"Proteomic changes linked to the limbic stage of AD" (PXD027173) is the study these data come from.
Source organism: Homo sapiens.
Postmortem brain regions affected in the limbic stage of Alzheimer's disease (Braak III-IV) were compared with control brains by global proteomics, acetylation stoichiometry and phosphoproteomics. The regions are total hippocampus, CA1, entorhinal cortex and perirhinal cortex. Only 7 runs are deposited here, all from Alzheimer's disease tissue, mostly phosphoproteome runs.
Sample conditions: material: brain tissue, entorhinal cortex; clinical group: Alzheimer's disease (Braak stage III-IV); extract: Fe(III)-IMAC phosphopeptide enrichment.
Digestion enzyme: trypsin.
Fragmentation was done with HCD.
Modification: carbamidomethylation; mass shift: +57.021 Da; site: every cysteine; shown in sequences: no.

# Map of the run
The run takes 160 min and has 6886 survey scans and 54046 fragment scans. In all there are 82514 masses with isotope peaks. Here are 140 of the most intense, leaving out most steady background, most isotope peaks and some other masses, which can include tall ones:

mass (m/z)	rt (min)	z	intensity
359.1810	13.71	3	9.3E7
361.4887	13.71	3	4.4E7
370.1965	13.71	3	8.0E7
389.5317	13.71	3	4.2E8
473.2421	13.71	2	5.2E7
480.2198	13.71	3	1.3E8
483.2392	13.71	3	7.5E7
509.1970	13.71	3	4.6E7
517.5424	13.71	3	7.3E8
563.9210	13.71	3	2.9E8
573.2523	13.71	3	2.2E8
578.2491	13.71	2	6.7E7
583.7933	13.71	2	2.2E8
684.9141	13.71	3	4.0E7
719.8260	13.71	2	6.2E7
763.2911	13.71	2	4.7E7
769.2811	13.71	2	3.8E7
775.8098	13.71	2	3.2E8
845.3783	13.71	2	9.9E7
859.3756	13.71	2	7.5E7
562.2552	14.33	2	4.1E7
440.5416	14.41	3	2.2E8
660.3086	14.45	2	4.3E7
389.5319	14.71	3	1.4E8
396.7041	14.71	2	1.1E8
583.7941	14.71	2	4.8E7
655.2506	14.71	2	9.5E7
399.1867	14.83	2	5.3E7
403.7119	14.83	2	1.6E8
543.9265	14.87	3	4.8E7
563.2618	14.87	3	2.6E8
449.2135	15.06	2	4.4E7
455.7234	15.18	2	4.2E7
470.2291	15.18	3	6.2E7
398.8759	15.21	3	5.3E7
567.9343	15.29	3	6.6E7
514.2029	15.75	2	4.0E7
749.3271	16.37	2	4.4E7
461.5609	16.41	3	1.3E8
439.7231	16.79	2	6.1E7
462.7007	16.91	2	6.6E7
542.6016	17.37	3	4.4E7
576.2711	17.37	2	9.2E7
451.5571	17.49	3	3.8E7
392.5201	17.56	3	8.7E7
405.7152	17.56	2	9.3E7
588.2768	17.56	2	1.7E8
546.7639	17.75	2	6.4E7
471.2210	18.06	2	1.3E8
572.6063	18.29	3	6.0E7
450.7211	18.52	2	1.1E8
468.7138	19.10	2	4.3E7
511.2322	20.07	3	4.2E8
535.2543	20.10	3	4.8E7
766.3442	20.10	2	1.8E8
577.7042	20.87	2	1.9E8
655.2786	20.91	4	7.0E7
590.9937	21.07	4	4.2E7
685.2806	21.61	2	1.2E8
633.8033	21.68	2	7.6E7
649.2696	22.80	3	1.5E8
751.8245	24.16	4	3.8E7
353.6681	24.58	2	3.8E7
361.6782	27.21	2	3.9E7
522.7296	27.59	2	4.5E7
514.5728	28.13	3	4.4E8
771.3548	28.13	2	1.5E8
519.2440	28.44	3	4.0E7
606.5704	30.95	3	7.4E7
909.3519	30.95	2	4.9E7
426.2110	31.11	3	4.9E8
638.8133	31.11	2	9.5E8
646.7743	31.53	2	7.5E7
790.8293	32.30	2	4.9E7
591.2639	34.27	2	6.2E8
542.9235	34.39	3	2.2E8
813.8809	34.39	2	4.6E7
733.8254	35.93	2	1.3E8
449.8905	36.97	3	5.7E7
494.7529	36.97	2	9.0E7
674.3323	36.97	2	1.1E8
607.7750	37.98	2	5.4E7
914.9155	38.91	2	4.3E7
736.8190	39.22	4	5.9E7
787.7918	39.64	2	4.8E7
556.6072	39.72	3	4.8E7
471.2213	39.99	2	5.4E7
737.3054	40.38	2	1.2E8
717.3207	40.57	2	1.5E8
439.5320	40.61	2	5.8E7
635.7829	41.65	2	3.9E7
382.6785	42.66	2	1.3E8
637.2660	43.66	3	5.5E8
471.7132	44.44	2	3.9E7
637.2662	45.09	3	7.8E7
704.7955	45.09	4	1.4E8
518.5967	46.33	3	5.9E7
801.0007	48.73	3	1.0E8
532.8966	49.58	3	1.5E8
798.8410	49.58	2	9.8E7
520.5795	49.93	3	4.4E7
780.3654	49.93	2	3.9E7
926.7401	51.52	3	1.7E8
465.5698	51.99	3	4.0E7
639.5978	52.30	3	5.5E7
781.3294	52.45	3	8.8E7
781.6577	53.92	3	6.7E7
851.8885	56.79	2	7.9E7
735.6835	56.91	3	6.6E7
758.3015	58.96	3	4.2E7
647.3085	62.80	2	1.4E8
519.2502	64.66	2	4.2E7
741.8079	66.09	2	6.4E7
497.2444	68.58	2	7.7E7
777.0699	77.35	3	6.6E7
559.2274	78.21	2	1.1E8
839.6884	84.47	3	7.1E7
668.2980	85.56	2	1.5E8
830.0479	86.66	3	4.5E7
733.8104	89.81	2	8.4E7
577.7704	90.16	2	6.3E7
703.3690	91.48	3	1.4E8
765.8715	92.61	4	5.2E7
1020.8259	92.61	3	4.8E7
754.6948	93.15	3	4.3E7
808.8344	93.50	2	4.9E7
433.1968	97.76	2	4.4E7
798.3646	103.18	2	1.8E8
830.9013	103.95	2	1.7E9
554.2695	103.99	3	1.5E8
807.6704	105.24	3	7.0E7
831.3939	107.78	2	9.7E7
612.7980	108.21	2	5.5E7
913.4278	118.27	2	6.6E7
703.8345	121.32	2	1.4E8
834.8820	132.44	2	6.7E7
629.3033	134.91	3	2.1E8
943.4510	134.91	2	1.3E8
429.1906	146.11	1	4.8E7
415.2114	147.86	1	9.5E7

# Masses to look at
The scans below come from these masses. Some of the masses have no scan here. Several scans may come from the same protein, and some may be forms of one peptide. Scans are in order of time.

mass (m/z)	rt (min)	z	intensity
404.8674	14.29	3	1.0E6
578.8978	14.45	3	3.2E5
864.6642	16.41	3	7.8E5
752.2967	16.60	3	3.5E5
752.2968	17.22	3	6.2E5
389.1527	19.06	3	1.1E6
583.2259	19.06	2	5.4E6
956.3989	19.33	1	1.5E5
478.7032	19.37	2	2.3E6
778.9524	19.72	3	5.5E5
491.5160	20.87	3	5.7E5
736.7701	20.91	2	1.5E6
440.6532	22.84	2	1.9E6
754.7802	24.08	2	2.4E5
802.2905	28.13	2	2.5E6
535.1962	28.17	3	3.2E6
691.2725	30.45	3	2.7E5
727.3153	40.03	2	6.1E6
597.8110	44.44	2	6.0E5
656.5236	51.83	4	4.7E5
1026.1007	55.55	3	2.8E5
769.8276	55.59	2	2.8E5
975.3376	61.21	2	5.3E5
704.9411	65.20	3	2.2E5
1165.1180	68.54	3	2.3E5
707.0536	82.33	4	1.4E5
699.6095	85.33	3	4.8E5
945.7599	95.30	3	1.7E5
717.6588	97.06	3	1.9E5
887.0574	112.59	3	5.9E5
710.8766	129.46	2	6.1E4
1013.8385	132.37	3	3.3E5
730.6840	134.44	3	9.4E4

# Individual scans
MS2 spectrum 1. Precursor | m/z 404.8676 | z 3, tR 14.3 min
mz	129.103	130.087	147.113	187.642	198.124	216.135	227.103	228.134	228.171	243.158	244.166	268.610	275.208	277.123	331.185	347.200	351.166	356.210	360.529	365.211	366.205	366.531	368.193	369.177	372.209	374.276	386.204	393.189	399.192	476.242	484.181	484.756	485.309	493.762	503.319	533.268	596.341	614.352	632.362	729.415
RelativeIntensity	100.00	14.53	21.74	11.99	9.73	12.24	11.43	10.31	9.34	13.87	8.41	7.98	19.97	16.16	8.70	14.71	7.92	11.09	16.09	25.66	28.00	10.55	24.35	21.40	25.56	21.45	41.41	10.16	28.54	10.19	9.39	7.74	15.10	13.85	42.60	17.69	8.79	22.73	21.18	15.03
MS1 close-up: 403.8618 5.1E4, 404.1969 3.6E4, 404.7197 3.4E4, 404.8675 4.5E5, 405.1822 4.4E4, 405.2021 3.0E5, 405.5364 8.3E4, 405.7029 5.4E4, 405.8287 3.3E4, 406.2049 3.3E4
Peptide matches:
1) KSS[Phospho]TPEEVKK 0.65
2) KSST[Phospho]PEEVKK 0.25
3) KS[Phospho]STPEEVKK 0.05
These differ only in where the modification sits.
Protein: Cofilin-1 (CFL1, P23528)
Annotation for the leading candidate: 129.103 = y1-H2O, 130.087 = y1-NH3, 147.113 = y1, 187.642 = y3++, 198.124 = b2-H2O, 216.135 = b2, 227.103 = int. PE, 228.171 = int. VK, 243.158 = y4-H2O++, 275.208 = y2, 365.211 = y6++, 372.209 = parent-H3PO4+++, 374.276 = y3, 386.204 = b4-H3PO4, 399.192 = parent-NH3+++, 484.181 = b4, 484.756 = b9-H3PO4++, 485.309 = y4-H2O, 493.762 = y9-H3PO4++, 503.319 = y4, 614.352 = y5-H2O, 632.362 = y5, 729.415 = y6

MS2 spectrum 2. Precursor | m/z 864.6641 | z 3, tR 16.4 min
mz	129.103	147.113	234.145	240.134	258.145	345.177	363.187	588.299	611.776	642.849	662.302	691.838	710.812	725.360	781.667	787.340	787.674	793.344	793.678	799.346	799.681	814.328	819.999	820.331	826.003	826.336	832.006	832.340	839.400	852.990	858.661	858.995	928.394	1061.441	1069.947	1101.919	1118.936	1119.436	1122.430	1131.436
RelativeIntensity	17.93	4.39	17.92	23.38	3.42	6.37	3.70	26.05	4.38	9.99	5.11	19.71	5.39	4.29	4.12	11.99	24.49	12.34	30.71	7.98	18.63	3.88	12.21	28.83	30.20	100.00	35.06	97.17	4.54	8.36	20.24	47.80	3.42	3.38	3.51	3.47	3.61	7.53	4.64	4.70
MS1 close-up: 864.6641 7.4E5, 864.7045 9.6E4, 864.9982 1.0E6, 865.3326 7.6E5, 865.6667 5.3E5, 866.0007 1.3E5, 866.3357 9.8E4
Peptide matches:
1) EKSS[Phospho]QESGEETGS[Phospho]QENHPQESK 0.30
2) EKS[Phospho]SQESGEETGS[Phospho]QENHPQESK 0.30
3) EKSSQES[Phospho]GEETGS[Phospho]QENHPQESK 0.20
4) something else 0.20
These differ only in where the modification sits.
Protein: Secretogranin-1 (CHGB, P05060)
Annotation for the leading candidate: 129.103 = y1-H2O, 147.113 = y1, 234.145 = y2, 240.134 = b2-H2O, 258.145 = b2, 345.177 = b3, 363.187 = y3, 588.299 = y5, 611.776 = y11-H3PO4++, 662.302 = y12-H3PO4++, 725.360 = y6, 832.006 = parent-H3PO4+++, 832.340 = parent-H3PO4+++ isotope, 839.400 = y7, 858.661 = parent-H2O+++, 858.995 = parent-NH3+++, 1118.936 = y20-H3PO4++, 1119.436 = y20-H3PO4++ isotope

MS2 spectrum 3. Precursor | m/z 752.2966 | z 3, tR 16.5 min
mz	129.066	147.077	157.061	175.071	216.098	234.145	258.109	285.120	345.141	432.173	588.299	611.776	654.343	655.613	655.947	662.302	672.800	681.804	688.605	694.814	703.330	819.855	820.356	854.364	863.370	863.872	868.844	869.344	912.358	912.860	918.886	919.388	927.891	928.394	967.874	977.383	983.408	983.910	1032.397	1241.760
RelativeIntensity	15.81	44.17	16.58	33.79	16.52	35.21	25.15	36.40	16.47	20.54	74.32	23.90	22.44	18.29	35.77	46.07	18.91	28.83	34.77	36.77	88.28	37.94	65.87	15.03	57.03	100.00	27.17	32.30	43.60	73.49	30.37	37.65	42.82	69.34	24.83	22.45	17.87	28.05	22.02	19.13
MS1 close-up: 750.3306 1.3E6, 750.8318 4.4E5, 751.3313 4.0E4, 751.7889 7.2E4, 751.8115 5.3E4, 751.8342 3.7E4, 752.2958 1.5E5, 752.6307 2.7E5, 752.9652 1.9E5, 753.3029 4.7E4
Peptide matches:
1) SSQESGEETGS[Phospho]QENHPQESK 0.85
2) something else 0.15
Protein: Secretogranin-1 (CHGB, P05060)
Annotation: 147.077 = a2, 157.061 = b2-H2O, 175.071 = b2, 216.098 = int. SQ, 234.145 = y2, 258.109 = int. QE, 285.120 = b3-H2O, 345.141 = int. SQE, 432.173 = b4, 588.299 = y5, 611.776 = y11-H3PO4++, 662.302 = y12-H3PO4++, 819.855 = y15-H3PO4++, 820.356 = y15-H3PO4++ isotope, 863.370 = y16-H3PO4++, 863.872 = y16-H3PO4++ isotope, 868.844 = y15++, 869.344 = y15++ isotope, 912.358 = y16++, 912.860 = y16++ isotope, 927.891 = y17-H3PO4++, 928.394 = y17-H3PO4++ isotope, 967.874 = y17-H2O++, 1032.397 = y18-NH3++

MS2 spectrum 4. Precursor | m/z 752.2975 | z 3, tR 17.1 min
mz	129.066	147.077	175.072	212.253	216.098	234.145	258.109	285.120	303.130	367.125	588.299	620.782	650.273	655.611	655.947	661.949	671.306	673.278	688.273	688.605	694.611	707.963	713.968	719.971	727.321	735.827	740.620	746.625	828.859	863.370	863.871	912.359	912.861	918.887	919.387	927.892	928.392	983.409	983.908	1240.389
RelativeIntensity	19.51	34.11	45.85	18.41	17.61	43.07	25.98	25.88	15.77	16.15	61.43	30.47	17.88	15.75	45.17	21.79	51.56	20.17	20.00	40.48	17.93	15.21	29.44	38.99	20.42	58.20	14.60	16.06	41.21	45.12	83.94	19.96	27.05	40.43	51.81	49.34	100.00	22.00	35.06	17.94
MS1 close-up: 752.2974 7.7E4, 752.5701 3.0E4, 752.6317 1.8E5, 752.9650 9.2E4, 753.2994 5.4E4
Same precursor as scan 3. A modification may sit on another residue here, which would move the fragments between the two sites. Recurring here: scan 3's b2, y2, y5 and y16++.
Peptide matches:
1) SSQES[Phospho]GEETGSQENHPQESK 0.90
Protein: Secretogranin-1 (CHGB, P05060)
Annotation: 147.077 = a2, 175.072 = b2, 216.098 = int. SQ, 234.145 = y2, 258.109 = int. QE, 285.120 = b3-H2O, 303.130 = b3, 588.299 = y5, 620.782 = y11++, 671.306 = y12++, 727.321 = y13-NH3++, 735.827 = y13++, 746.625 = parent-NH3+++, 828.859 = y15++, 863.370 = y16-H3PO4++, 863.871 = y16-H3PO4++ isotope, 912.359 = y16++, 912.861 = y16++ isotope, 927.892 = y17-H3PO4++, 928.392 = y17-H3PO4++ isotope

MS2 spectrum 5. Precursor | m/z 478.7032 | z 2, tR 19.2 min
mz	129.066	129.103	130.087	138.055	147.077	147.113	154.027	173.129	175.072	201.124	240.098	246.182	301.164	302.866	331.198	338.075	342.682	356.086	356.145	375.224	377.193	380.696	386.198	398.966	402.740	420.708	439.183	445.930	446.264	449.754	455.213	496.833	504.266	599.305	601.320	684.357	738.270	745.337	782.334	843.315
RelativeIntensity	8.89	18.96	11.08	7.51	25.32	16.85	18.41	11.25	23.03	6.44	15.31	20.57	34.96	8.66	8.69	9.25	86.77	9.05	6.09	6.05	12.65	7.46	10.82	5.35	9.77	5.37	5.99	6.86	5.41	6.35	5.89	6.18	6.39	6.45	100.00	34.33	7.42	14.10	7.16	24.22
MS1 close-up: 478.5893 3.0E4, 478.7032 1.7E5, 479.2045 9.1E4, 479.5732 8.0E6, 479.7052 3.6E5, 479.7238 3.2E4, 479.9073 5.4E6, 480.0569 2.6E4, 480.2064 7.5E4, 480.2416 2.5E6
Peptide matches:
1) SST[Phospho]PEEVK 0.99
Protein: Cofilin-1 (CFL1, P23528)
Annotation: 129.103 = y1-H2O, 130.087 = y1-NH3, 147.077 = a2, 147.113 = y1, 175.072 = b2, 246.182 = y2, 301.164 = y5++, 338.075 = b3-H2O, 342.682 = y6-H3PO4++, 356.086 = b3, 356.145 = int. PEE, 375.224 = y3, 386.198 = y7-H3PO4++, 455.213 = int. PEEV, 504.266 = y4, 601.320 = y5, 684.357 = y6-H3PO4, 782.334 = y6

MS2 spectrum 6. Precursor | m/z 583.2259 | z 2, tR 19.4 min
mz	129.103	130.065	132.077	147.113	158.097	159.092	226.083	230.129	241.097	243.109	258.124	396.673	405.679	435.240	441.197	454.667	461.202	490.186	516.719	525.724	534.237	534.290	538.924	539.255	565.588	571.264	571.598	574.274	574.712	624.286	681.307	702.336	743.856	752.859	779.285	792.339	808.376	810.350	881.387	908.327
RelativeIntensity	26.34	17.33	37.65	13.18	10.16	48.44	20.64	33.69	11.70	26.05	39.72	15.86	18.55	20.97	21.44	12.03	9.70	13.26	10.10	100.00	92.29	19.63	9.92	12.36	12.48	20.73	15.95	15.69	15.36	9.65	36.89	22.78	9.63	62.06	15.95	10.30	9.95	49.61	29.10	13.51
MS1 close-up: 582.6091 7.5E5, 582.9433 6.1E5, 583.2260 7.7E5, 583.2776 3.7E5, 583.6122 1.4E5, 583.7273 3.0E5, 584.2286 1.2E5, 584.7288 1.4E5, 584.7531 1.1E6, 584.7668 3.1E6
Peptide matches:
1) WAEGGGHS[Phospho]RE 0.90
Protein: Secretogranin-1 (CHGB, P05060)
Annotation: 159.092 = imm(W), 230.129 = a2, 258.124 = b2, 405.679 = y8-H3PO4++, 441.197 = y9-H3PO4++, 454.667 = y8++, 490.186 = y9++, 534.237 = parent-H3PO4++, 574.712 = parent-NH3++, 624.286 = y6-H3PO4, 681.307 = y7-H3PO4, 779.285 = y7, 810.350 = y8-H3PO4, 881.387 = y9-H3PO4, 908.327 = y8

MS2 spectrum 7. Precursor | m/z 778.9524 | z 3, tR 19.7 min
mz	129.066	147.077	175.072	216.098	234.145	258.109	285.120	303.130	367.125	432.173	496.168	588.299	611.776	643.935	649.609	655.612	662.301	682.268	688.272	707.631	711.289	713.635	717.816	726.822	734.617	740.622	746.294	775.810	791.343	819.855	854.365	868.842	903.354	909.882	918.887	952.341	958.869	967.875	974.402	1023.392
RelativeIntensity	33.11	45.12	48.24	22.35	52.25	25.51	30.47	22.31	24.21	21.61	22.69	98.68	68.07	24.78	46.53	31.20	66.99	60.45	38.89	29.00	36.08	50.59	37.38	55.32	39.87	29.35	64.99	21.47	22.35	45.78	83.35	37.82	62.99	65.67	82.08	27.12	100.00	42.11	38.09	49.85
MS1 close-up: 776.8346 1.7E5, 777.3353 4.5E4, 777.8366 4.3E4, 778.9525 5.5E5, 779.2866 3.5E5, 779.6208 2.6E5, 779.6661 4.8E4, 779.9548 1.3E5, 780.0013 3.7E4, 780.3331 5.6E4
Relative to scan 4, the neutral mass is about 79.96 Da heavier. Recurring here: scan 4's b2, b3, y2 and y5. Moved by the same mass, divided by the ion's charge: that scan's y12++ to 711.289, y13++ to 775.810, y15++ to 868.842, y16++ to 952.341.
Peptide matches:
1) SSQES[Phospho]GEETGS[Phospho]QENHPQESK 0.90
2) SSQES[Phospho]GEET[Phospho]GSQENHPQESK 0.10
These differ only in where the modification sits.
Protein: Secretogranin-1 (CHGB, P05060)
Annotation for the leading candidate: 147.077 = a2, 175.072 = b2, 216.098 = int. SQ, 234.145 = y2, 258.109 = int. QE, 285.120 = b3-H2O, 303.130 = b3, 432.173 = b4, 588.299 = y5, 611.776 = y11-H3PO4++, 662.301 = y12-H3PO4++, 711.289 = y12++, 726.822 = y13-H3PO4++, 746.294 = parent-H3PO4+++, 775.810 = y13++, 791.343 = y14-H3PO4++, 819.855 = y15-H3PO4++, 868.842 = y15++, 903.354 = y16-H3PO4++, 952.341 = y16++, 967.875 = y17-H3PO4++

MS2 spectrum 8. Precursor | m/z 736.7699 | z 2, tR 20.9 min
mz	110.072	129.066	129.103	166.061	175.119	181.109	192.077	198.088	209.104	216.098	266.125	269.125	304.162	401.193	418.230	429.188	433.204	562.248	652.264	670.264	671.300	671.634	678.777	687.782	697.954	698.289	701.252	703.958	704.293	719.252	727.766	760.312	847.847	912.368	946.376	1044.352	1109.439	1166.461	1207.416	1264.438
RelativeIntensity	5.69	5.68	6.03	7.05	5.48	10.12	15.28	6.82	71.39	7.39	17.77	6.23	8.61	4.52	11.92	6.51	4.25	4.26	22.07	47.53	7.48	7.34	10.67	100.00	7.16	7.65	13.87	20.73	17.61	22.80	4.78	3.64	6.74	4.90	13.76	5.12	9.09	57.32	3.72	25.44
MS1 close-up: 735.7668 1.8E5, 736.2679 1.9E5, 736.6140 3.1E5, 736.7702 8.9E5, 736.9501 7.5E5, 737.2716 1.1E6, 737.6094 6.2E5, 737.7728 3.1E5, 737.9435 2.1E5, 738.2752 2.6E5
Peptide matches:
1) AHGYGEES[Phospho]EEER 0.99
Protein: Secretogranin-1 (CHGB, P05060)
Annotation: 110.072 = imm(H), 175.119 = y1, 181.109 = a2, 209.104 = b2, 266.125 = b3, 304.162 = y2, 401.193 = a4, 429.188 = b4, 433.204 = y3, 562.248 = y4, 652.264 = y11-H3PO4++, 687.782 = parent-H3PO4++, 701.252 = y11++, 727.766 = parent-H2O++, 760.312 = y6-H3PO4, 946.376 = y8-H3PO4, 1044.352 = y8, 1109.439 = y9-H3PO4, 1166.461 = y10-H3PO4, 1207.416 = y9, 1264.438 = y10

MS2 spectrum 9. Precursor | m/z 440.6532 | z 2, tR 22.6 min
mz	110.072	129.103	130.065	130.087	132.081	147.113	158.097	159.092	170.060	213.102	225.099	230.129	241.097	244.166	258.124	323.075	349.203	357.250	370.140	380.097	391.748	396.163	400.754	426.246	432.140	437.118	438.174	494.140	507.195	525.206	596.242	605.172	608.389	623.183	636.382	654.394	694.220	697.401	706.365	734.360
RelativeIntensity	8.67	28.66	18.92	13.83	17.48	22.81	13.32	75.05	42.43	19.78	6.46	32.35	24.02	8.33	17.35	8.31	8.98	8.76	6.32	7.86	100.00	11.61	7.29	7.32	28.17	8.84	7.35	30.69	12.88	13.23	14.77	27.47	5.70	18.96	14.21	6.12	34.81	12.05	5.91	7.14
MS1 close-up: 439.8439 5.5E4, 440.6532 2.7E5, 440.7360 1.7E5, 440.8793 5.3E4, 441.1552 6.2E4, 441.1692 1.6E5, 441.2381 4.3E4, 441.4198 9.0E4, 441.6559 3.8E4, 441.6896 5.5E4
Against scan 6, this peptide measures about 285.15 Da lighter. Shared peaks include that scan's b2. Moved by the same mass: that scan's y7 to 494.140 (y5 here), y8 to 623.183 (y6 here).
Peptide matches:
1) WAEGGGHS[Phospho] 0.99
Protein: Secretogranin-1 (CHGB, P05060)
Annotation: 110.072 = imm(H), 159.092 = imm(W), 225.099 = y2-H3PO4, 230.129 = a2, 258.124 = b2, 323.075 = y2, 380.097 = y3, 396.163 = y5-H3PO4, 432.140 = parent-NH3++, 437.118 = y4, 494.140 = y5, 525.206 = y6-H3PO4, 596.242 = y7-H3PO4, 605.172 = y6-H2O, 623.183 = y6, 694.220 = y7

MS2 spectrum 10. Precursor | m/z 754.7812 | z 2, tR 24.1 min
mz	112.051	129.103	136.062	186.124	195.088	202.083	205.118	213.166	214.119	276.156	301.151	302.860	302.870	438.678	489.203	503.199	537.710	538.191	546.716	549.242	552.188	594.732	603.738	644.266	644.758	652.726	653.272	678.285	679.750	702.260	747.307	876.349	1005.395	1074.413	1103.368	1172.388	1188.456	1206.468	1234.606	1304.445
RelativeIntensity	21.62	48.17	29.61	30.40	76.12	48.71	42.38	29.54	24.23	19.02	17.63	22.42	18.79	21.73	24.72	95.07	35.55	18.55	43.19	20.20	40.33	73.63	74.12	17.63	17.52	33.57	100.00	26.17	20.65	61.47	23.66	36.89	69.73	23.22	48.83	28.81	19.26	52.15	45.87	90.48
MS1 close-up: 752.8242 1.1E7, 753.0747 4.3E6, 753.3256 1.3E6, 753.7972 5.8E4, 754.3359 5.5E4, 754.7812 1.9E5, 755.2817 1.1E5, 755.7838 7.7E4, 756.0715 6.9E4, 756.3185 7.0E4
Peptide matches:
1) GHPQEES[Phospho]EESNVS 0.99
Protein: Secretogranin-1 (CHGB, P05060)
Annotation: 186.124 = int. NV-CO, 195.088 = b2, 202.083 = int. SN, 205.118 = y2, 214.119 = int. NV, 301.151 = y3-H2O, 438.678 = b8-H3PO4++, 503.199 = b9-H3PO4++, 546.716 = b10-H3PO4++, 549.242 = b5, 552.188 = b9++, 603.738 = b11-H3PO4++, 652.726 = b11++, 653.272 = b12-H3PO4++, 678.285 = b6, 702.260 = b12++, 747.307 = b7-H3PO4, 876.349 = b8-H3PO4, 1005.395 = b9-H3PO4, 1103.368 = b9, 1172.388 = b10-H2O, 1206.468 = b11-H3PO4, 1304.445 = b11

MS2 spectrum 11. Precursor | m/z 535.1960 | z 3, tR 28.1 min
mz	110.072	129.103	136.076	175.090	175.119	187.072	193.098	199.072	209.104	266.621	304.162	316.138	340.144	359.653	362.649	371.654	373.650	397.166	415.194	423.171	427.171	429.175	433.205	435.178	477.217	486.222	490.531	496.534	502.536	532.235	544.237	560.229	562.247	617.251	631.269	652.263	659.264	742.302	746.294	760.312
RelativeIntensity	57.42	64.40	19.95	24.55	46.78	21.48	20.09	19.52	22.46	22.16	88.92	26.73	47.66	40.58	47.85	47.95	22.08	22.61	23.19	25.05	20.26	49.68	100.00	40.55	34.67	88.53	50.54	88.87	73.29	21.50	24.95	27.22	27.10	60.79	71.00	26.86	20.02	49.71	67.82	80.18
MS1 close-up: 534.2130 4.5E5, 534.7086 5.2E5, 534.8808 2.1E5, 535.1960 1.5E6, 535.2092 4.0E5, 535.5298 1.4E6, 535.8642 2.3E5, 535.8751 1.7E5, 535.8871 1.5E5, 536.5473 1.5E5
Against scan 8, this peptide measures about 131.04 Da heavier. Shared peaks include scan 8's y1, y2, y3 and y4. Shifted by that mass: scan 8's b2 to 340.144 (b3 here), b3 to 397.166 (b4 here), b4 to 560.229 (b5 here).
Peptide matches:
1) MAHGYGEES[Phospho]EEER 0.99
Protein: Secretogranin-1 (CHGB, P05060)
Annotation: 110.072 = imm(H), 136.076 = imm(Y), 175.090 = a2, 175.119 = y1, 187.072 = int. GE, 209.104 = int. AH, 304.162 = y2, 316.138 = y5-H3PO4++, 340.144 = b3, 373.650 = b7++, 397.166 = b4, 415.194 = y3-H2O, 433.205 = y3, 502.536 = parent-H3PO4+++, 532.235 = a5, 544.237 = y4-H2O, 560.229 = b5, 562.247 = y4, 617.251 = b6, 631.269 = y5-H3PO4, 652.263 = y11-H3PO4++, 746.294 = b7, 760.312 = y6-H3PO4

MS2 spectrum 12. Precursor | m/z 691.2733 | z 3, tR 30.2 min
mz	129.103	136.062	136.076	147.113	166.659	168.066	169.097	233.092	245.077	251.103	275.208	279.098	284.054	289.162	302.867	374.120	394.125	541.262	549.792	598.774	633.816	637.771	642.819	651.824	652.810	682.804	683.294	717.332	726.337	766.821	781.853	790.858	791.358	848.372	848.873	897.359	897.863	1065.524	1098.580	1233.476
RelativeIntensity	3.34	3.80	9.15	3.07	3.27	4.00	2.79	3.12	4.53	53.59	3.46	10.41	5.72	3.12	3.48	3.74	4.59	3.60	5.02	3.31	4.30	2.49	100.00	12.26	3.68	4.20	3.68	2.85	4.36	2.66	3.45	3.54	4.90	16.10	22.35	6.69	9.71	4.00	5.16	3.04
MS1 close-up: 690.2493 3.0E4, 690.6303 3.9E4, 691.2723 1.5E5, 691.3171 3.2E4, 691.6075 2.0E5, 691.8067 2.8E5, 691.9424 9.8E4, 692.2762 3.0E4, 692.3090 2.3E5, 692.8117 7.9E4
Peptide matches:
1) DYDEEEQGYDS[Phospho]EKEKK 0.90
Protein: Serine/arginine-rich splicing factor 11 (SRSF11, Q05519)
Annotation: 129.103 = y1-H2O, 136.076 = imm(Y), 147.113 = y1, 251.103 = a2, 275.208 = y2, 279.098 = b2, 374.120 = int. DEE, 394.125 = b3, 637.771 = y10-NH3++, 726.337 = y12-H3PO4++, 790.858 = y13-H3PO4++, 791.358 = y13-H3PO4++ isotope, 848.372 = y14-H3PO4++, 848.873 = y14-H3PO4++ isotope, 897.359 = y14++, 897.863 = y14++ isotope, 1065.524 = y9-H3PO4

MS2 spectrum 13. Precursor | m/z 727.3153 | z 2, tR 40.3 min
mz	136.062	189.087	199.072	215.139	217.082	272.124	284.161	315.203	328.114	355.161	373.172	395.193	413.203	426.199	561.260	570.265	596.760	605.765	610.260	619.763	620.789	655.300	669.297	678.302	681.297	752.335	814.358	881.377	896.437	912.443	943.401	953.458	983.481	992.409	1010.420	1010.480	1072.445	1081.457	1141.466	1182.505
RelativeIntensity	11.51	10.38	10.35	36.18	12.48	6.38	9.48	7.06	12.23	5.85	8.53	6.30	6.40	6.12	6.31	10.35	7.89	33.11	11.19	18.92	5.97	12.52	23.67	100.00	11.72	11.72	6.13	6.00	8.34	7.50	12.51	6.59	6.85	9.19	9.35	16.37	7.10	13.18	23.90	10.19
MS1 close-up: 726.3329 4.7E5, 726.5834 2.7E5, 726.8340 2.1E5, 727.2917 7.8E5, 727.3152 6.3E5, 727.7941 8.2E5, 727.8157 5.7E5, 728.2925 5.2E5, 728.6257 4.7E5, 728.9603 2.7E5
Peptide matches:
1) GDVTAEEAAGAS[Phospho]PAK 0.99
Protein: MARCKS-related protein (MARCKSL1, P49006)
Annotation: 272.124 = b3, 315.203 = y3, 355.161 = b4-H2O, 373.172 = b4, 426.199 = b5-H2O, 610.260 = y6, 681.297 = y7, 752.335 = y8, 881.377 = y9, 912.443 = y10-H3PO4, 983.481 = y11-H3PO4, 992.409 = y10-H2O, 1010.420 = y10, 1081.457 = y11, 1182.505 = y12

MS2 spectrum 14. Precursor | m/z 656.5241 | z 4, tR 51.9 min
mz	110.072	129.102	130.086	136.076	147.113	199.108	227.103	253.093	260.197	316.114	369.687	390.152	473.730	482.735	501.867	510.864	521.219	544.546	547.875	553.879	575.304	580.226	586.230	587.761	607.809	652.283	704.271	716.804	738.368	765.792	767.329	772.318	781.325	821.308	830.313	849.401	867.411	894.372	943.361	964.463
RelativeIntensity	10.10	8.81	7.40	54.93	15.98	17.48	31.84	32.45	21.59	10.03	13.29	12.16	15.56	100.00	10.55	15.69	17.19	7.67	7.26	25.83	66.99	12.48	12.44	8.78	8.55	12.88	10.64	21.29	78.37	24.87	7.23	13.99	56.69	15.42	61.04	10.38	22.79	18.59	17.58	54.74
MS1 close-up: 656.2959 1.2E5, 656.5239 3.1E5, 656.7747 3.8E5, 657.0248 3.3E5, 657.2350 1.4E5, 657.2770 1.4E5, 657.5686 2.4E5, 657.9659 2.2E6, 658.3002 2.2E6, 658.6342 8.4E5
Peptide matches:
1) DHHS[Phospho]THYRASEEEPEYGEEIK 0.50
2) DHHSTHYRAS[Phospho]EEEPEYGEEIK 0.25
3) DHHST[Phospho]HYRASEEEPEYGEEIK 0.20
These differ only in where the modification sits.
Protein: Secretogranin-1 (CHGB, P05060)
Annotation for the leading candidate: 110.072 = imm(H), 129.102 = y1-H2O, 130.086 = y1-NH3, 136.076 = imm(Y), 147.113 = y1, 199.108 = int. EP-CO, 227.103 = int. EP, 253.093 = b2, 260.197 = y2, 316.114 = int. GEE, 369.687 = y6++, 390.152 = b3, 473.730 = y8-H2O++, 482.735 = y8++, 510.864 = b12+++, 553.879 = b13+++, 575.304 = y5, 586.230 = b14+++, 587.761 = b10-H3PO4++, 652.283 = b11-H3PO4++, 716.804 = b12-H3PO4++, 738.368 = y6, 765.792 = b12++, 781.325 = b13-H3PO4++, 821.308 = b13-H2O++, 830.313 = b13++, 849.401 = y7-H2O, 867.411 = y7, 894.372 = b15-H3PO4++, 943.361 = b15++, 964.463 = y8

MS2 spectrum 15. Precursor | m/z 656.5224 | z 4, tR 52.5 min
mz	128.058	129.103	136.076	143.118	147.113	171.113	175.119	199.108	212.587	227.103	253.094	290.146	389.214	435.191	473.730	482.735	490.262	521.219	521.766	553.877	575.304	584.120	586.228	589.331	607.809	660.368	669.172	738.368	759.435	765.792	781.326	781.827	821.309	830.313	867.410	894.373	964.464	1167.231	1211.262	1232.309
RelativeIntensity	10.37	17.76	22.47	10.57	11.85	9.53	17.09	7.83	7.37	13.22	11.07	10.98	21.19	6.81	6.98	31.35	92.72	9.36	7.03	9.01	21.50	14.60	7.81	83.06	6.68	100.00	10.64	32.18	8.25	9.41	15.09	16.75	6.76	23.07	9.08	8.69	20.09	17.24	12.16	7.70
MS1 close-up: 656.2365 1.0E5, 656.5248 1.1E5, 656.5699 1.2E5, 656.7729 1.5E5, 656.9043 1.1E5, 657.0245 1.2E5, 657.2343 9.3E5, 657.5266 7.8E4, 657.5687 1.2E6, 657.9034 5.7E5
Peptide matches:
1) DHHS[Phospho]THYRASEEEPEYGEEIK 0.40
2) DHHSTHYRAS[Phospho]EEEPEYGEEIK 0.30
3) DHHST[Phospho]HYRASEEEPEYGEEIK 0.15
These differ only in where the modification sits.
Protein: Secretogranin-1 (CHGB, P05060)
Annotation for the leading candidate: 129.103 = y1-H2O, 136.076 = imm(Y), 147.113 = y1, 253.094 = b2, 473.730 = y8-H2O++, 482.735 = y8++, 553.877 = b13+++, 575.304 = y5, 586.228 = b14+++, 738.368 = y6, 765.792 = b12++, 781.326 = b13-H3PO4++, 781.827 = b13-H3PO4++ isotope, 821.309 = b13-H2O++, 830.313 = b13++, 867.410 = y7, 894.373 = b15-H3PO4++, 964.464 = y8

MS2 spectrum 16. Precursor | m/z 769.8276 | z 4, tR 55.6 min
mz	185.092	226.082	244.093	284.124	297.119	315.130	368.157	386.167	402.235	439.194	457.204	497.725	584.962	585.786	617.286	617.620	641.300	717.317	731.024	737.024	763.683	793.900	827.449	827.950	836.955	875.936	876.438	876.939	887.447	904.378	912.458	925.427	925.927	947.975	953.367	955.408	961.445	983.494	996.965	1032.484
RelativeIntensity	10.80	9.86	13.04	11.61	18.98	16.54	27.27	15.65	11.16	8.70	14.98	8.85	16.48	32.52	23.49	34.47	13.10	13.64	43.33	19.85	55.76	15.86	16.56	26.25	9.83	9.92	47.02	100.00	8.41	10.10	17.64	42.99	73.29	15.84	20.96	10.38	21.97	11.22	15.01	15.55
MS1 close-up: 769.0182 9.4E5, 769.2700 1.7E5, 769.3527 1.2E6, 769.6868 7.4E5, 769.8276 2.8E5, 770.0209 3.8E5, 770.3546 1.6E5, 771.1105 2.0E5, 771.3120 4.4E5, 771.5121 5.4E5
Peptide matches:
1) DPADAS[Phospho]EAHESSSRGEAGAPGEEDIQGPTK via the M+1 peak 0.20
2) DPADASEAHES[Phospho]SSRGEAGAPGEEDIQGPTK via the M+1 peak 0.15
3) DPADASEAHESS[Phospho]SRGEAGAPGEEDIQGPTK via the M+1 peak 0.15
4) DPADASEAHESSS[Phospho]RGEAGAPGEEDIQGPTK via the M+1 peak 0.10
5) something else 0.40
These differ only in where the modification sits.
Protein: Secretogranin-1 (CHGB, P05060), if the peptide is right
Annotation for the leading candidate: 185.092 = a2, 284.124 = b3, 402.235 = y4, 585.786 = y11++, 641.300 = y13-NH3++, 887.447 = y8, 904.378 = b19-H3PO4++, 953.367 = b19++

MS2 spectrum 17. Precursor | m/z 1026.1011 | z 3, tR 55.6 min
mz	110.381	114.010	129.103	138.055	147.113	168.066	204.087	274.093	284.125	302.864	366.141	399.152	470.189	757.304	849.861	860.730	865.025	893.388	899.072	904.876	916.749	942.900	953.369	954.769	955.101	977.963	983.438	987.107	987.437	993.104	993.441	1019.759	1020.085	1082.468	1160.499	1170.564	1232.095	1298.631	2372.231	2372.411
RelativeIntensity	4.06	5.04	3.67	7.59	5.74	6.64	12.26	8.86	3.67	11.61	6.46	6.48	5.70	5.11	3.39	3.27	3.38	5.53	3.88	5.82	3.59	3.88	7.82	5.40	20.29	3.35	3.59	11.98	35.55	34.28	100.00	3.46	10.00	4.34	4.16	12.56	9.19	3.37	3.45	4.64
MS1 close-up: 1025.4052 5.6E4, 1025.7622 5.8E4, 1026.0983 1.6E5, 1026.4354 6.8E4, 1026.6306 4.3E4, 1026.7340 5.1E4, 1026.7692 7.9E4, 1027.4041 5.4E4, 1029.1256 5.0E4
Peptide matches:
1) DPADASEAHESS[Phospho]SRGEAGAPGEEDIQGPTK via the M+1 peak 0.40
2) DPADASEAHESSS[Phospho]RGEAGAPGEEDIQGPTK via the M+1 peak 0.40
3) DPADASEAHES[Phospho]SSRGEAGAPGEEDIQGPTK via the M+1 peak 0.10
These differ only in where the modification sits.
Protein: Secretogranin-1 (CHGB, P05060)
Annotation for the leading candidate: 129.103 = y1-H2O, 147.113 = y1, 284.125 = b3, 399.152 = b4, 470.189 = b5, 757.304 = b8, 953.369 = b19++, 977.963 = y20-H3PO4++, 983.438 = y19++, 993.104 = parent-H3PO4+++, 993.441 = parent-H3PO4+++ isotope, 1019.759 = parent-H2O+++, 1020.085 = parent-NH3+++, 1082.468 = y21-H2O++, 1170.564 = y11, 1298.631 = y13

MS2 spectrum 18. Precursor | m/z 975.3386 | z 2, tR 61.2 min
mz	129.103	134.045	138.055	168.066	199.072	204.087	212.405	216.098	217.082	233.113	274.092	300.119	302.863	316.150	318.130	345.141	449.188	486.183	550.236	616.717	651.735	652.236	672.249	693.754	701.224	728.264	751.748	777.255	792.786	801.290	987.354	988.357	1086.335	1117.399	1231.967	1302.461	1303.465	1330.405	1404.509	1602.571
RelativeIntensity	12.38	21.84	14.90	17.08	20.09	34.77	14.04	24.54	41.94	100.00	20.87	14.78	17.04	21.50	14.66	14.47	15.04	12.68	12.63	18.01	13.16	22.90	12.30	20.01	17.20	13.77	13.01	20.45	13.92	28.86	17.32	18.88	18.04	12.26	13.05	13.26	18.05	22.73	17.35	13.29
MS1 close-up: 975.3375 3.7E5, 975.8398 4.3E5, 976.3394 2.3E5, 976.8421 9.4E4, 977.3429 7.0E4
Peptide matches:
1) SQEES[Phospho]EEGEEDATSEVD 0.99
Protein: Secretogranin-1 (CHGB, P05060)
Annotation: 134.045 = y1, 199.072 = b2-NH3, 216.098 = b2, 233.113 = y2, 300.119 = int. TSE-H2O, 316.150 = int. SEV, 318.130 = int. TSE, 345.141 = b3, 449.188 = y4, 550.236 = y5, 672.249 = b6-H3PO4, 801.290 = b7-H3PO4, 987.354 = b9-H3PO4, 988.357 = b9-H3PO4 isotope, 1302.461 = b12-H3PO4, 1303.465 = b12-H3PO4 isotope

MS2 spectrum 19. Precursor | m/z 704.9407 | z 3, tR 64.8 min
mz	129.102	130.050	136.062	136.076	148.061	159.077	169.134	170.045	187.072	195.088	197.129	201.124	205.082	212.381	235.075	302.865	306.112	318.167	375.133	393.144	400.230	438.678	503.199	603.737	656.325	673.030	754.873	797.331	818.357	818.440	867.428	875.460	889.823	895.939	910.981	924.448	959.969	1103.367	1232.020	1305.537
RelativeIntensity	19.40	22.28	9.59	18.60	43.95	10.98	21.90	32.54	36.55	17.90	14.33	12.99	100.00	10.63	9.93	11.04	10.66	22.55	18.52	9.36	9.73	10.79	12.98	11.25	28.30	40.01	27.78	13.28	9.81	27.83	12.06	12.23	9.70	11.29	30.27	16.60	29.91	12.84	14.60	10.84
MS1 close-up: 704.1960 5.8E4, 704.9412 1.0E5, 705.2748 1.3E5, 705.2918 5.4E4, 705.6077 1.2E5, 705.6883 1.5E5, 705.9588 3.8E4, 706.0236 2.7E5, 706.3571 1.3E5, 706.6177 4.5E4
Peptide matches:
1) GHPQEES[Phospho]EESNVSM[Oxidation]ASLGE 0.90
Protein: Secretogranin-1 (CHGB, P05060)
Annotation: 130.050 = y1-H2O, 148.061 = y1, 187.072 = y2-H2O, 195.088 = b2, 205.082 = y2, 306.112 = int. SM[Oxidation]A, 318.167 = y3, 393.144 = int. SM[Oxidation]AS, 438.678 = b8-H3PO4++, 503.199 = b9-H3PO4++, 603.737 = b11-H3PO4++, 889.823 = b16-NH3++, 1103.367 = b9, 1305.537 = b12-H3PO4

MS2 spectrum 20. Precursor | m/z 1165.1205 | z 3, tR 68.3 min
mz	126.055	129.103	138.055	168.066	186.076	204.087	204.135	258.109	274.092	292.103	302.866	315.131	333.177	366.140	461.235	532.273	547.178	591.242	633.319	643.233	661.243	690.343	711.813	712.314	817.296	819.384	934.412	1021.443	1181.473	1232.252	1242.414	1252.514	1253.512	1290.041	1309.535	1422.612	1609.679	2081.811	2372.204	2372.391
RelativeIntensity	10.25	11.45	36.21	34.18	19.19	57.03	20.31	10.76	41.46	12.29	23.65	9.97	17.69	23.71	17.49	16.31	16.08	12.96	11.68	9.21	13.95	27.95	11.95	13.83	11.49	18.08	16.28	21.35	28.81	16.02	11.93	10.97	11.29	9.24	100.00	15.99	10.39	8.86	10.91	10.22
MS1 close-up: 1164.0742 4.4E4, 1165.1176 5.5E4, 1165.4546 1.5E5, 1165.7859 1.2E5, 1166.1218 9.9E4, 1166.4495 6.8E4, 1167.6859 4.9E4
Peptide matches:
1) EGGGDSSASS[Phospho]PTEEEQEQGEIGACSDEGTAQEGK 0.75
2) EGGGDSSAS[Phospho]SPTEEEQEQGEIGACSDEGTAQEGK 0.10
3) something else 0.15
These differ only in where the modification sits.
Protein: MARCKS-related protein (MARCKSL1, P49006)
Annotation for the leading candidate: 129.103 = y1-H2O, 204.135 = y2, 258.109 = int. EQ, 315.131 = int. EQG, 333.177 = y3, 461.235 = y4, 532.273 = y5, 591.242 = y11++, 633.319 = y6, 643.233 = b8-H2O, 661.243 = b8, 690.343 = y7, 711.813 = y14++, 712.314 = y14++ isotope, 817.296 = b10-H3PO4, 819.384 = y8, 934.412 = y9, 1021.443 = y10, 1181.473 = y11, 1242.414 = b13, 1252.514 = y12, 1253.512 = y12 isotope, 1290.041 = y24++, 1309.535 = y13, 1422.612 = y14

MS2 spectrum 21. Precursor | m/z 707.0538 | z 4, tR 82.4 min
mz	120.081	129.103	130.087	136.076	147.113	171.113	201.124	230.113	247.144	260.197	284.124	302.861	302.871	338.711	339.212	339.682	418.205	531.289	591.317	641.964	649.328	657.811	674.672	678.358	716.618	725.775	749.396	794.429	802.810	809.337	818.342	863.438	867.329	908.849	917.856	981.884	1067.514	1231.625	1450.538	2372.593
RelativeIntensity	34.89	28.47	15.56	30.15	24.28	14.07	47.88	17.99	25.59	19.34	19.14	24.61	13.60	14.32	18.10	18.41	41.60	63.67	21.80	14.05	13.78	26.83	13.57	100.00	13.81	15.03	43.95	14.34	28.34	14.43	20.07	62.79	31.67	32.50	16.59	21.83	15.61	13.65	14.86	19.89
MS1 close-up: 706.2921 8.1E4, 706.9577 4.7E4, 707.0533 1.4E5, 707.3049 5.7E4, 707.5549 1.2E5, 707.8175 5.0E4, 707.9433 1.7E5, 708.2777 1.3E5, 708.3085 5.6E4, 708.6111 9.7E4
Peptide matches:
1) GEDS[Phospho]SEEKHLEEPGETQNAFLNER 0.50
2) GEDSS[Phospho]EEKHLEEPGETQNAFLNER 0.40
These differ only in where the modification sits.
Protein: Secretogranin-1 (CHGB, P05060)
Annotation for the leading candidate: 120.081 = imm(F), 230.113 = int. TQ, 284.124 = int. EPG, 339.682 = y5++, 418.205 = y3, 531.289 = y4, 678.358 = y5, 716.618 = b19+++, 725.775 = b12++, 749.396 = y6, 802.810 = b14++, 818.342 = b15-H3PO4++, 863.438 = y7, 867.329 = b15++, 908.849 = b16-H2O++, 917.856 = b16++, 981.884 = b17++, 1450.538 = b12

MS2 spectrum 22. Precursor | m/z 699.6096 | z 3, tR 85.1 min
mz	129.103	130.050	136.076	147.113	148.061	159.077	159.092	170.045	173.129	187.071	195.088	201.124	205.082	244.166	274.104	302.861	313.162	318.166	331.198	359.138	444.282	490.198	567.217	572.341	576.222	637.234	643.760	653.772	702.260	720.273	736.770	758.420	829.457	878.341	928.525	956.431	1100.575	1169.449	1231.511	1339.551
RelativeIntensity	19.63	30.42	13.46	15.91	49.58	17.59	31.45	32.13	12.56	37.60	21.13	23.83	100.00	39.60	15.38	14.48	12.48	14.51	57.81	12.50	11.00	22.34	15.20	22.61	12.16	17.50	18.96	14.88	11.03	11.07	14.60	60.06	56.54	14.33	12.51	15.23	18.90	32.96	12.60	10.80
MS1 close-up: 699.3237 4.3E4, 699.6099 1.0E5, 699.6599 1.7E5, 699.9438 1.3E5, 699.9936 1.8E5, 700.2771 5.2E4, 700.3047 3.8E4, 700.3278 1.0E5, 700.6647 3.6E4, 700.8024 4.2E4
Peptide matches:
1) GHPQEES[Phospho]EESNVSMASLGE 0.45
2) GHPQEESEES[Phospho]NVSMASLGE 0.40
3) something else 0.15
These differ only in where the modification sits.
Protein: Secretogranin-1 (CHGB, P05060)
Annotation for the leading candidate: 130.050 = y1-H2O, 148.061 = y1, 187.071 = y2-H2O, 195.088 = b2, 205.082 = y2, 318.166 = y3, 702.260 = b12++, 736.770 = b13-H2O++

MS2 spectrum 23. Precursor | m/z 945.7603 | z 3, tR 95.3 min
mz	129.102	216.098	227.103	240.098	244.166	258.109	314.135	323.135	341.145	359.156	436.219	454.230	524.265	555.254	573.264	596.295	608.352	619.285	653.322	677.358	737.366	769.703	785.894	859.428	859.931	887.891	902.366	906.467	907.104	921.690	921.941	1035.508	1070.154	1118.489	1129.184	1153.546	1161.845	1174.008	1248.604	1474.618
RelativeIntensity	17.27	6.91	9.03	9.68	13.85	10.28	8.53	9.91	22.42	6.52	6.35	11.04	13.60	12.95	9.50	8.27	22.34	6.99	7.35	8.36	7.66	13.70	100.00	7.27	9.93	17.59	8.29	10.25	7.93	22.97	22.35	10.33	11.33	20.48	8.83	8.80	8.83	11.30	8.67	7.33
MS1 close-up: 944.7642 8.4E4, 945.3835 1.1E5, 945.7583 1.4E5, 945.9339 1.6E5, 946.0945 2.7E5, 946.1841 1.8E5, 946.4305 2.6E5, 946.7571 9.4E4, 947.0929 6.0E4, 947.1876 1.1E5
Peptide matches:
1) EQTLQGAEEDEDLEGPPSYKPPT[Phospho]PK 0.80
2) EQTLQGAEEDEDLEGPPSY[Phospho]KPPTPK 0.10
These differ only in where the modification sits.
Protein: Nectin-2 (NECTIN2, Q92692)
Annotation for the leading candidate: 129.102 = y1-H2O, 240.098 = b2-H2O, 244.166 = y2, 258.109 = b2, 341.145 = b3-H2O, 359.156 = b3, 454.230 = b4-H2O, 596.295 = y10++, 619.285 = y5, 1118.489 = y20++, 1174.008 = y21-NH3++, 1248.604 = y11

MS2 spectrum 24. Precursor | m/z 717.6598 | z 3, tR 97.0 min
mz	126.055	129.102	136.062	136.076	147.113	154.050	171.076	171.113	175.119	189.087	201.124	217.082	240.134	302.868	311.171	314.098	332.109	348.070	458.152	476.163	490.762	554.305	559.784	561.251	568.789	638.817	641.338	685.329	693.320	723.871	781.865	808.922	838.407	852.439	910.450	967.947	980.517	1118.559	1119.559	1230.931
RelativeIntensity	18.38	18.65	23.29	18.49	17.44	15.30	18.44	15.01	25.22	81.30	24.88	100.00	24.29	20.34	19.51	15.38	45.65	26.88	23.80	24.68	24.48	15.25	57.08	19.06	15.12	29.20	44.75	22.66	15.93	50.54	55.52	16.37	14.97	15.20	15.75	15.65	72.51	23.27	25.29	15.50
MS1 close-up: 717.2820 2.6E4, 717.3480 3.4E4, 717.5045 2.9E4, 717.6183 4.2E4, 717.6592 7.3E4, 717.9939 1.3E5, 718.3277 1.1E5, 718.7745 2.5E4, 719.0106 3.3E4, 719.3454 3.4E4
Peptide matches:
1) SEDSGIGLSASS[Phospho]PELSEHLR 0.70
2) SEDSGIGLSAS[Phospho]SPELSEHLR 0.15
These differ only in where the modification sits.
Protein: Protein DOP1B (DOP1B, Q9Y3R5)
Annotation for the leading candidate: 171.113 = int. GI, 175.119 = y1, 189.087 = a2, 201.124 = int. LS, 217.082 = b2, 314.098 = b3-H2O, 332.109 = b3, 458.152 = b5-H2O, 476.163 = b5, 490.762 = y8++, 554.305 = y4, 568.789 = y10-H3PO4++, 641.338 = y5, 693.320 = int. PELSEH, 781.865 = y14++, 838.407 = y15++, 967.947 = y18++, 980.517 = y8

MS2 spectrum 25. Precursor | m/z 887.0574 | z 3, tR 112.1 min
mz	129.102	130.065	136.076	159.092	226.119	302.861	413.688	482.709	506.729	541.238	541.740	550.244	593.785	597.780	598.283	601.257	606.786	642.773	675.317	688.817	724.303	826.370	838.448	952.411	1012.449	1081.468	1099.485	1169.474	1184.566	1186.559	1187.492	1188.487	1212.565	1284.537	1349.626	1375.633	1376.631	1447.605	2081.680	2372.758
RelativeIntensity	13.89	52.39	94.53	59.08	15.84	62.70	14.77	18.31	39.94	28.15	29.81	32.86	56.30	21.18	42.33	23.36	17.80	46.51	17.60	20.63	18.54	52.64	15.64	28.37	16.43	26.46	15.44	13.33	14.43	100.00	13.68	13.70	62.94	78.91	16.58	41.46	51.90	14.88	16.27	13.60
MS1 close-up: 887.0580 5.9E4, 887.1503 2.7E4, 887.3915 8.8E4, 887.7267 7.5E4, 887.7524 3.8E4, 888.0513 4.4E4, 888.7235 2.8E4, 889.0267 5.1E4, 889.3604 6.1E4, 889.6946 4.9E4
Peptide matches:
1) ERADEPQWSLYPSDSQVS[Phospho]EEVK 0.55
2) ERADEPQWSLYPSDS[Phospho]QVSEEVK 0.30
3) something else 0.15
These differ only in where the modification sits.
Protein: Secretogranin-1 (CHGB, P05060)
Annotation for the leading candidate: 129.102 = y1-H2O, 136.076 = imm(Y), 159.092 = imm(W), 226.119 = int. PQ, 413.688 = b7++, 506.729 = b8++, 541.238 = b9-H2O++, 541.740 = b9-H2O++ isotope, 550.244 = b9++, 593.785 = y11-H3PO4++, 597.780 = b10-H2O++, 601.257 = b5, 606.786 = b10++, 642.773 = y11++, 675.317 = y12-H3PO4++, 724.303 = y12++, 826.370 = b7, 1012.449 = b8, 1081.468 = b9-H2O, 1099.485 = b9, 1169.474 = y10-H2O, 1184.566 = a10, 1186.559 = y11-H3PO4, 1187.492 = y10, 1188.487 = y10 isotope, 1212.565 = b10, 1284.537 = y11, 1349.626 = y12-H3PO4, 1375.633 = b11, 1376.631 = b11 isotope, 1447.605 = y12

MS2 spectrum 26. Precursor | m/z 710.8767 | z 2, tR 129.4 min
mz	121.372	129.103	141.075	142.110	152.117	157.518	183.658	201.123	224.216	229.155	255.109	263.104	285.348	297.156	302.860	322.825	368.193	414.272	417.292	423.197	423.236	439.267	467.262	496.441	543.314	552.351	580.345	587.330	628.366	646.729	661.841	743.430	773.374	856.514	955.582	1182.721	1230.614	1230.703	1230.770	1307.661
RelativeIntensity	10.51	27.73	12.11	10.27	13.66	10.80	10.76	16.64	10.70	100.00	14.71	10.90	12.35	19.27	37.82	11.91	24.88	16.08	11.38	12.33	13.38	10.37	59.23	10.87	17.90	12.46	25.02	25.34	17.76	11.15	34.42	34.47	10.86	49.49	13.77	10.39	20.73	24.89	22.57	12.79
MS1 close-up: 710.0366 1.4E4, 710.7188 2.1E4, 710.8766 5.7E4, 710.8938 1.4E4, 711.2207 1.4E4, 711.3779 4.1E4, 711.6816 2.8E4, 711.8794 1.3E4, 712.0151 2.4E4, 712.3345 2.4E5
Peptide matches:
1) LGGS[Phospho]AVISLEGKPL 0.99
Protein: Cofilin-1 (CFL1, P23528)
Annotation: 201.123 = int. IS, 229.155 = y2, 297.156 = b4-H3PO4, 368.193 = b5-H3PO4, 414.272 = y4, 467.262 = b6-H3PO4, 543.314 = y5, 580.345 = b7-H3PO4, 743.430 = y7, 856.514 = y8, 955.582 = y9, 1307.661 = y13

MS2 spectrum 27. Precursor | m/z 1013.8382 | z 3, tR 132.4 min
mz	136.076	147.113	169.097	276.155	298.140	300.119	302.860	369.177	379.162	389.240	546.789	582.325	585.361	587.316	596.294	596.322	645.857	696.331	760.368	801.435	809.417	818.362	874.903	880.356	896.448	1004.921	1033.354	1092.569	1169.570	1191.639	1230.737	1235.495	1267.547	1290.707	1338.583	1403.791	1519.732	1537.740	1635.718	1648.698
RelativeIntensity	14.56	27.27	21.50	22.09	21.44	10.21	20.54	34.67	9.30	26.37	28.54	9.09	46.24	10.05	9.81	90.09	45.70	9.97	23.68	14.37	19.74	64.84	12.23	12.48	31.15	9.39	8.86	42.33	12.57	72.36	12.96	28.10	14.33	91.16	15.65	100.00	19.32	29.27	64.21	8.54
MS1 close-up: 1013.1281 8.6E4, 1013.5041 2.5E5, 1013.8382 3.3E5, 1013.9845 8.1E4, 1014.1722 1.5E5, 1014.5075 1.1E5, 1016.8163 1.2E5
Peptide matches:
1) ASALSEHISPVVVIPAEASS[Phospho]PDSEPVLEK via the M+1 peak 0.80
2) ASALSEHISPVVVIPAEAS[Phospho]SPDSEPVLEK via the M+1 peak 0.20
These differ only in where the modification sits.
Protein: Huntingtin-interacting protein 1 (HIP1, O00291)
Annotation for the leading candidate: 147.113 = y1, 169.097 = int. PA, 276.155 = y2, 298.140 = int. PAE, 300.119 = int. PDS, 369.177 = int. PAEA, 389.240 = y3, 546.789 = b11++, 585.361 = y5, 587.316 = b12-H2O++, 596.322 = b12++, 645.857 = b13++, 696.331 = b7, 801.435 = y7, 809.417 = b8, 818.362 = y15++, 874.903 = y16++, 896.448 = b9, 1092.569 = b11, 1169.570 = y11-H3PO4, 1191.639 = b12, 1267.547 = y11, 1290.707 = b13, 1338.583 = y12, 1403.791 = b14, 1537.740 = y15-H3PO4, 1635.718 = y15

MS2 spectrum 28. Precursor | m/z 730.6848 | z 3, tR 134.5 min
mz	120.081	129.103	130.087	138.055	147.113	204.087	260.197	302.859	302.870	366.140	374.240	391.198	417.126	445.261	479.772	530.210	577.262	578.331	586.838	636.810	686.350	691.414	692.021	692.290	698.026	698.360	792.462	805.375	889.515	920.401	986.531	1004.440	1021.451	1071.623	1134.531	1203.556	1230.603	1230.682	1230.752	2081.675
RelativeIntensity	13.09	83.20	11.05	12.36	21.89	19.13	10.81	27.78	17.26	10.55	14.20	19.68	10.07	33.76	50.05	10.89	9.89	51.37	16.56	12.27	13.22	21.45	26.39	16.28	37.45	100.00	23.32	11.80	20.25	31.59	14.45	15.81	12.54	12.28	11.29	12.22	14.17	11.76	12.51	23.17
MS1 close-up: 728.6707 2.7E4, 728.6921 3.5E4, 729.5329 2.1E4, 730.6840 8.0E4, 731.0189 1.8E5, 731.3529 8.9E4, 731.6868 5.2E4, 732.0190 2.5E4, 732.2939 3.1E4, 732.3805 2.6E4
Peptide matches:
1) KFN[Deamidated]GEDIDT[Phospho]ISPTLGFNIK 0.90
Protein: ADP-ribosylation factor-like protein 2 (ARL2, P36404)
Annotation: 120.081 = imm(F), 129.103 = y1-H2O, 130.087 = y1-NH3, 147.113 = y1, 260.197 = y2, 374.240 = y3, 391.198 = b3, 417.126 = int. N[Deamidated]GED, 445.261 = y8++, 479.772 = y9-H2O++, 577.262 = b5, 578.331 = y5, 586.838 = y11-H3PO4++, 691.414 = y6, 692.290 = b6, 698.026 = parent-H3PO4+++, 792.462 = y7, 805.375 = b7, 889.515 = y8, 920.401 = b8, 1071.623 = y10-H2O, 1203.556 = b11-H3PO4

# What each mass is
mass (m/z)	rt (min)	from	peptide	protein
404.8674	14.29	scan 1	KSS[Phospho]TPEEVKK (site uncertain)	CFL1
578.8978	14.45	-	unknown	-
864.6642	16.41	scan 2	EKSS[Phospho]QESGEETGS[Phospho]QENHPQESK (site uncertain)	CHGB
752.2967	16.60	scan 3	SSQESGEETGS[Phospho]QENHPQESK	CHGB
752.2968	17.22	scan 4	SSQES[Phospho]GEETGSQENHPQESK	CHGB
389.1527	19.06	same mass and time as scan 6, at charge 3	WAEGGGHS[Phospho]RE	CHGB
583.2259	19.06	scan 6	WAEGGGHS[Phospho]RE	CHGB
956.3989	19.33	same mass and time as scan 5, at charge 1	SST[Phospho]PEEVK	CFL1
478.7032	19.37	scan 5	SST[Phospho]PEEVK	CFL1
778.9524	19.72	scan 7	SSQES[Phospho]GEETGS[Phospho]QENHPQESK (site uncertain)	CHGB
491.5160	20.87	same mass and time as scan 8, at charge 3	AHGYGEES[Phospho]EEER	CHGB
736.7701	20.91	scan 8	AHGYGEES[Phospho]EEER	CHGB
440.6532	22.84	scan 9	WAEGGGHS[Phospho]	CHGB
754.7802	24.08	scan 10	GHPQEES[Phospho]EESNVS	CHGB
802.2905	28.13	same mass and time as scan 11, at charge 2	MAHGYGEES[Phospho]EEER	CHGB
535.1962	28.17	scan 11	MAHGYGEES[Phospho]EEER	CHGB
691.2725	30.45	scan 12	DYDEEEQGYDS[Phospho]EKEKK	SRSF11
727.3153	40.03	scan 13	GDVTAEEAAGAS[Phospho]PAK	MARCKSL1
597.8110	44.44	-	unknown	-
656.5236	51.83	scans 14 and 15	DHHS[Phospho]THYRASEEEPEYGEEIK (site uncertain)	CHGB
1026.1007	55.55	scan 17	DPADASEAHESS[Phospho]SRGEAGAPGEEDIQGPTK via the M+1 peak (site uncertain)	CHGB
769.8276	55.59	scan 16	DPADAS[Phospho]EAHESSSRGEAGAPGEEDIQGPTK via the M+1 peak (only a guess)	CHGB, if the peptide is right
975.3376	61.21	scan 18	SQEES[Phospho]EEGEEDATSEVD	CHGB
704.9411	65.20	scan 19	GHPQEES[Phospho]EESNVSM[Oxidation]ASLGE	CHGB
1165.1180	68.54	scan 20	EGGGDSSASS[Phospho]PTEEEQEQGEIGACSDEGTAQEGK (site uncertain)	MARCKSL1
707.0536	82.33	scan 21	GEDS[Phospho]SEEKHLEEPGETQNAFLNER (site uncertain)	CHGB
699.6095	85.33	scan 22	GHPQEES[Phospho]EESNVSMASLGE (site uncertain)	CHGB
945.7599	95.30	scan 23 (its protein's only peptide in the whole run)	EQTLQGAEEDEDLEGPPSYKPPT[Phospho]PK (site uncertain)	NECTIN2 (rests on one peptide)
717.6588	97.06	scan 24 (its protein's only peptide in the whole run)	SEDSGIGLSASS[Phospho]PELSEHLR (site uncertain)	DOP1B (rests on one peptide)
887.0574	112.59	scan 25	ERADEPQWSLYPSDSQVS[Phospho]EEVK (site uncertain)	CHGB
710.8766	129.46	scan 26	LGGS[Phospho]AVISLEGKPL	CFL1
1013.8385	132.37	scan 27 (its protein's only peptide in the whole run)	ASALSEHISPVVVIPAEASS[Phospho]PDSEPVLEK via the M+1 peak (site uncertain)	HIP1 (rests on one peptide)
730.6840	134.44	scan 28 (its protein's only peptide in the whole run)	KFN[Deamidated]GEDIDT[Phospho]ISPTLGFNIK	ARL2 (rests on one peptide)

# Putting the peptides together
- Scans 1, 5 and 26: 3 peptides of Cofilin-1 (CFL1, P23528). These scans cover residues 22-31 and 153-166 of its 166 residues.
- Scans 2, 3, 4, 6, 7, 8, 9, 10, 11, 14, 15, 17, 18, 19, 21, 22 and 25: 13 peptides of Secretogranin-1 (CHGB, P05060). These scans cover residues 88-117, 123-153, 179-202, 233-254, 259-275, 305-323, 326-346 and 397-409 of its 677 residues. Scan 16 may belong here too.
- Scans 13 and 20: 2 peptides of MARCKS-related protein (MARCKSL1, P49006). These scans cover residues 11-25 and 111-144 of its 195 residues.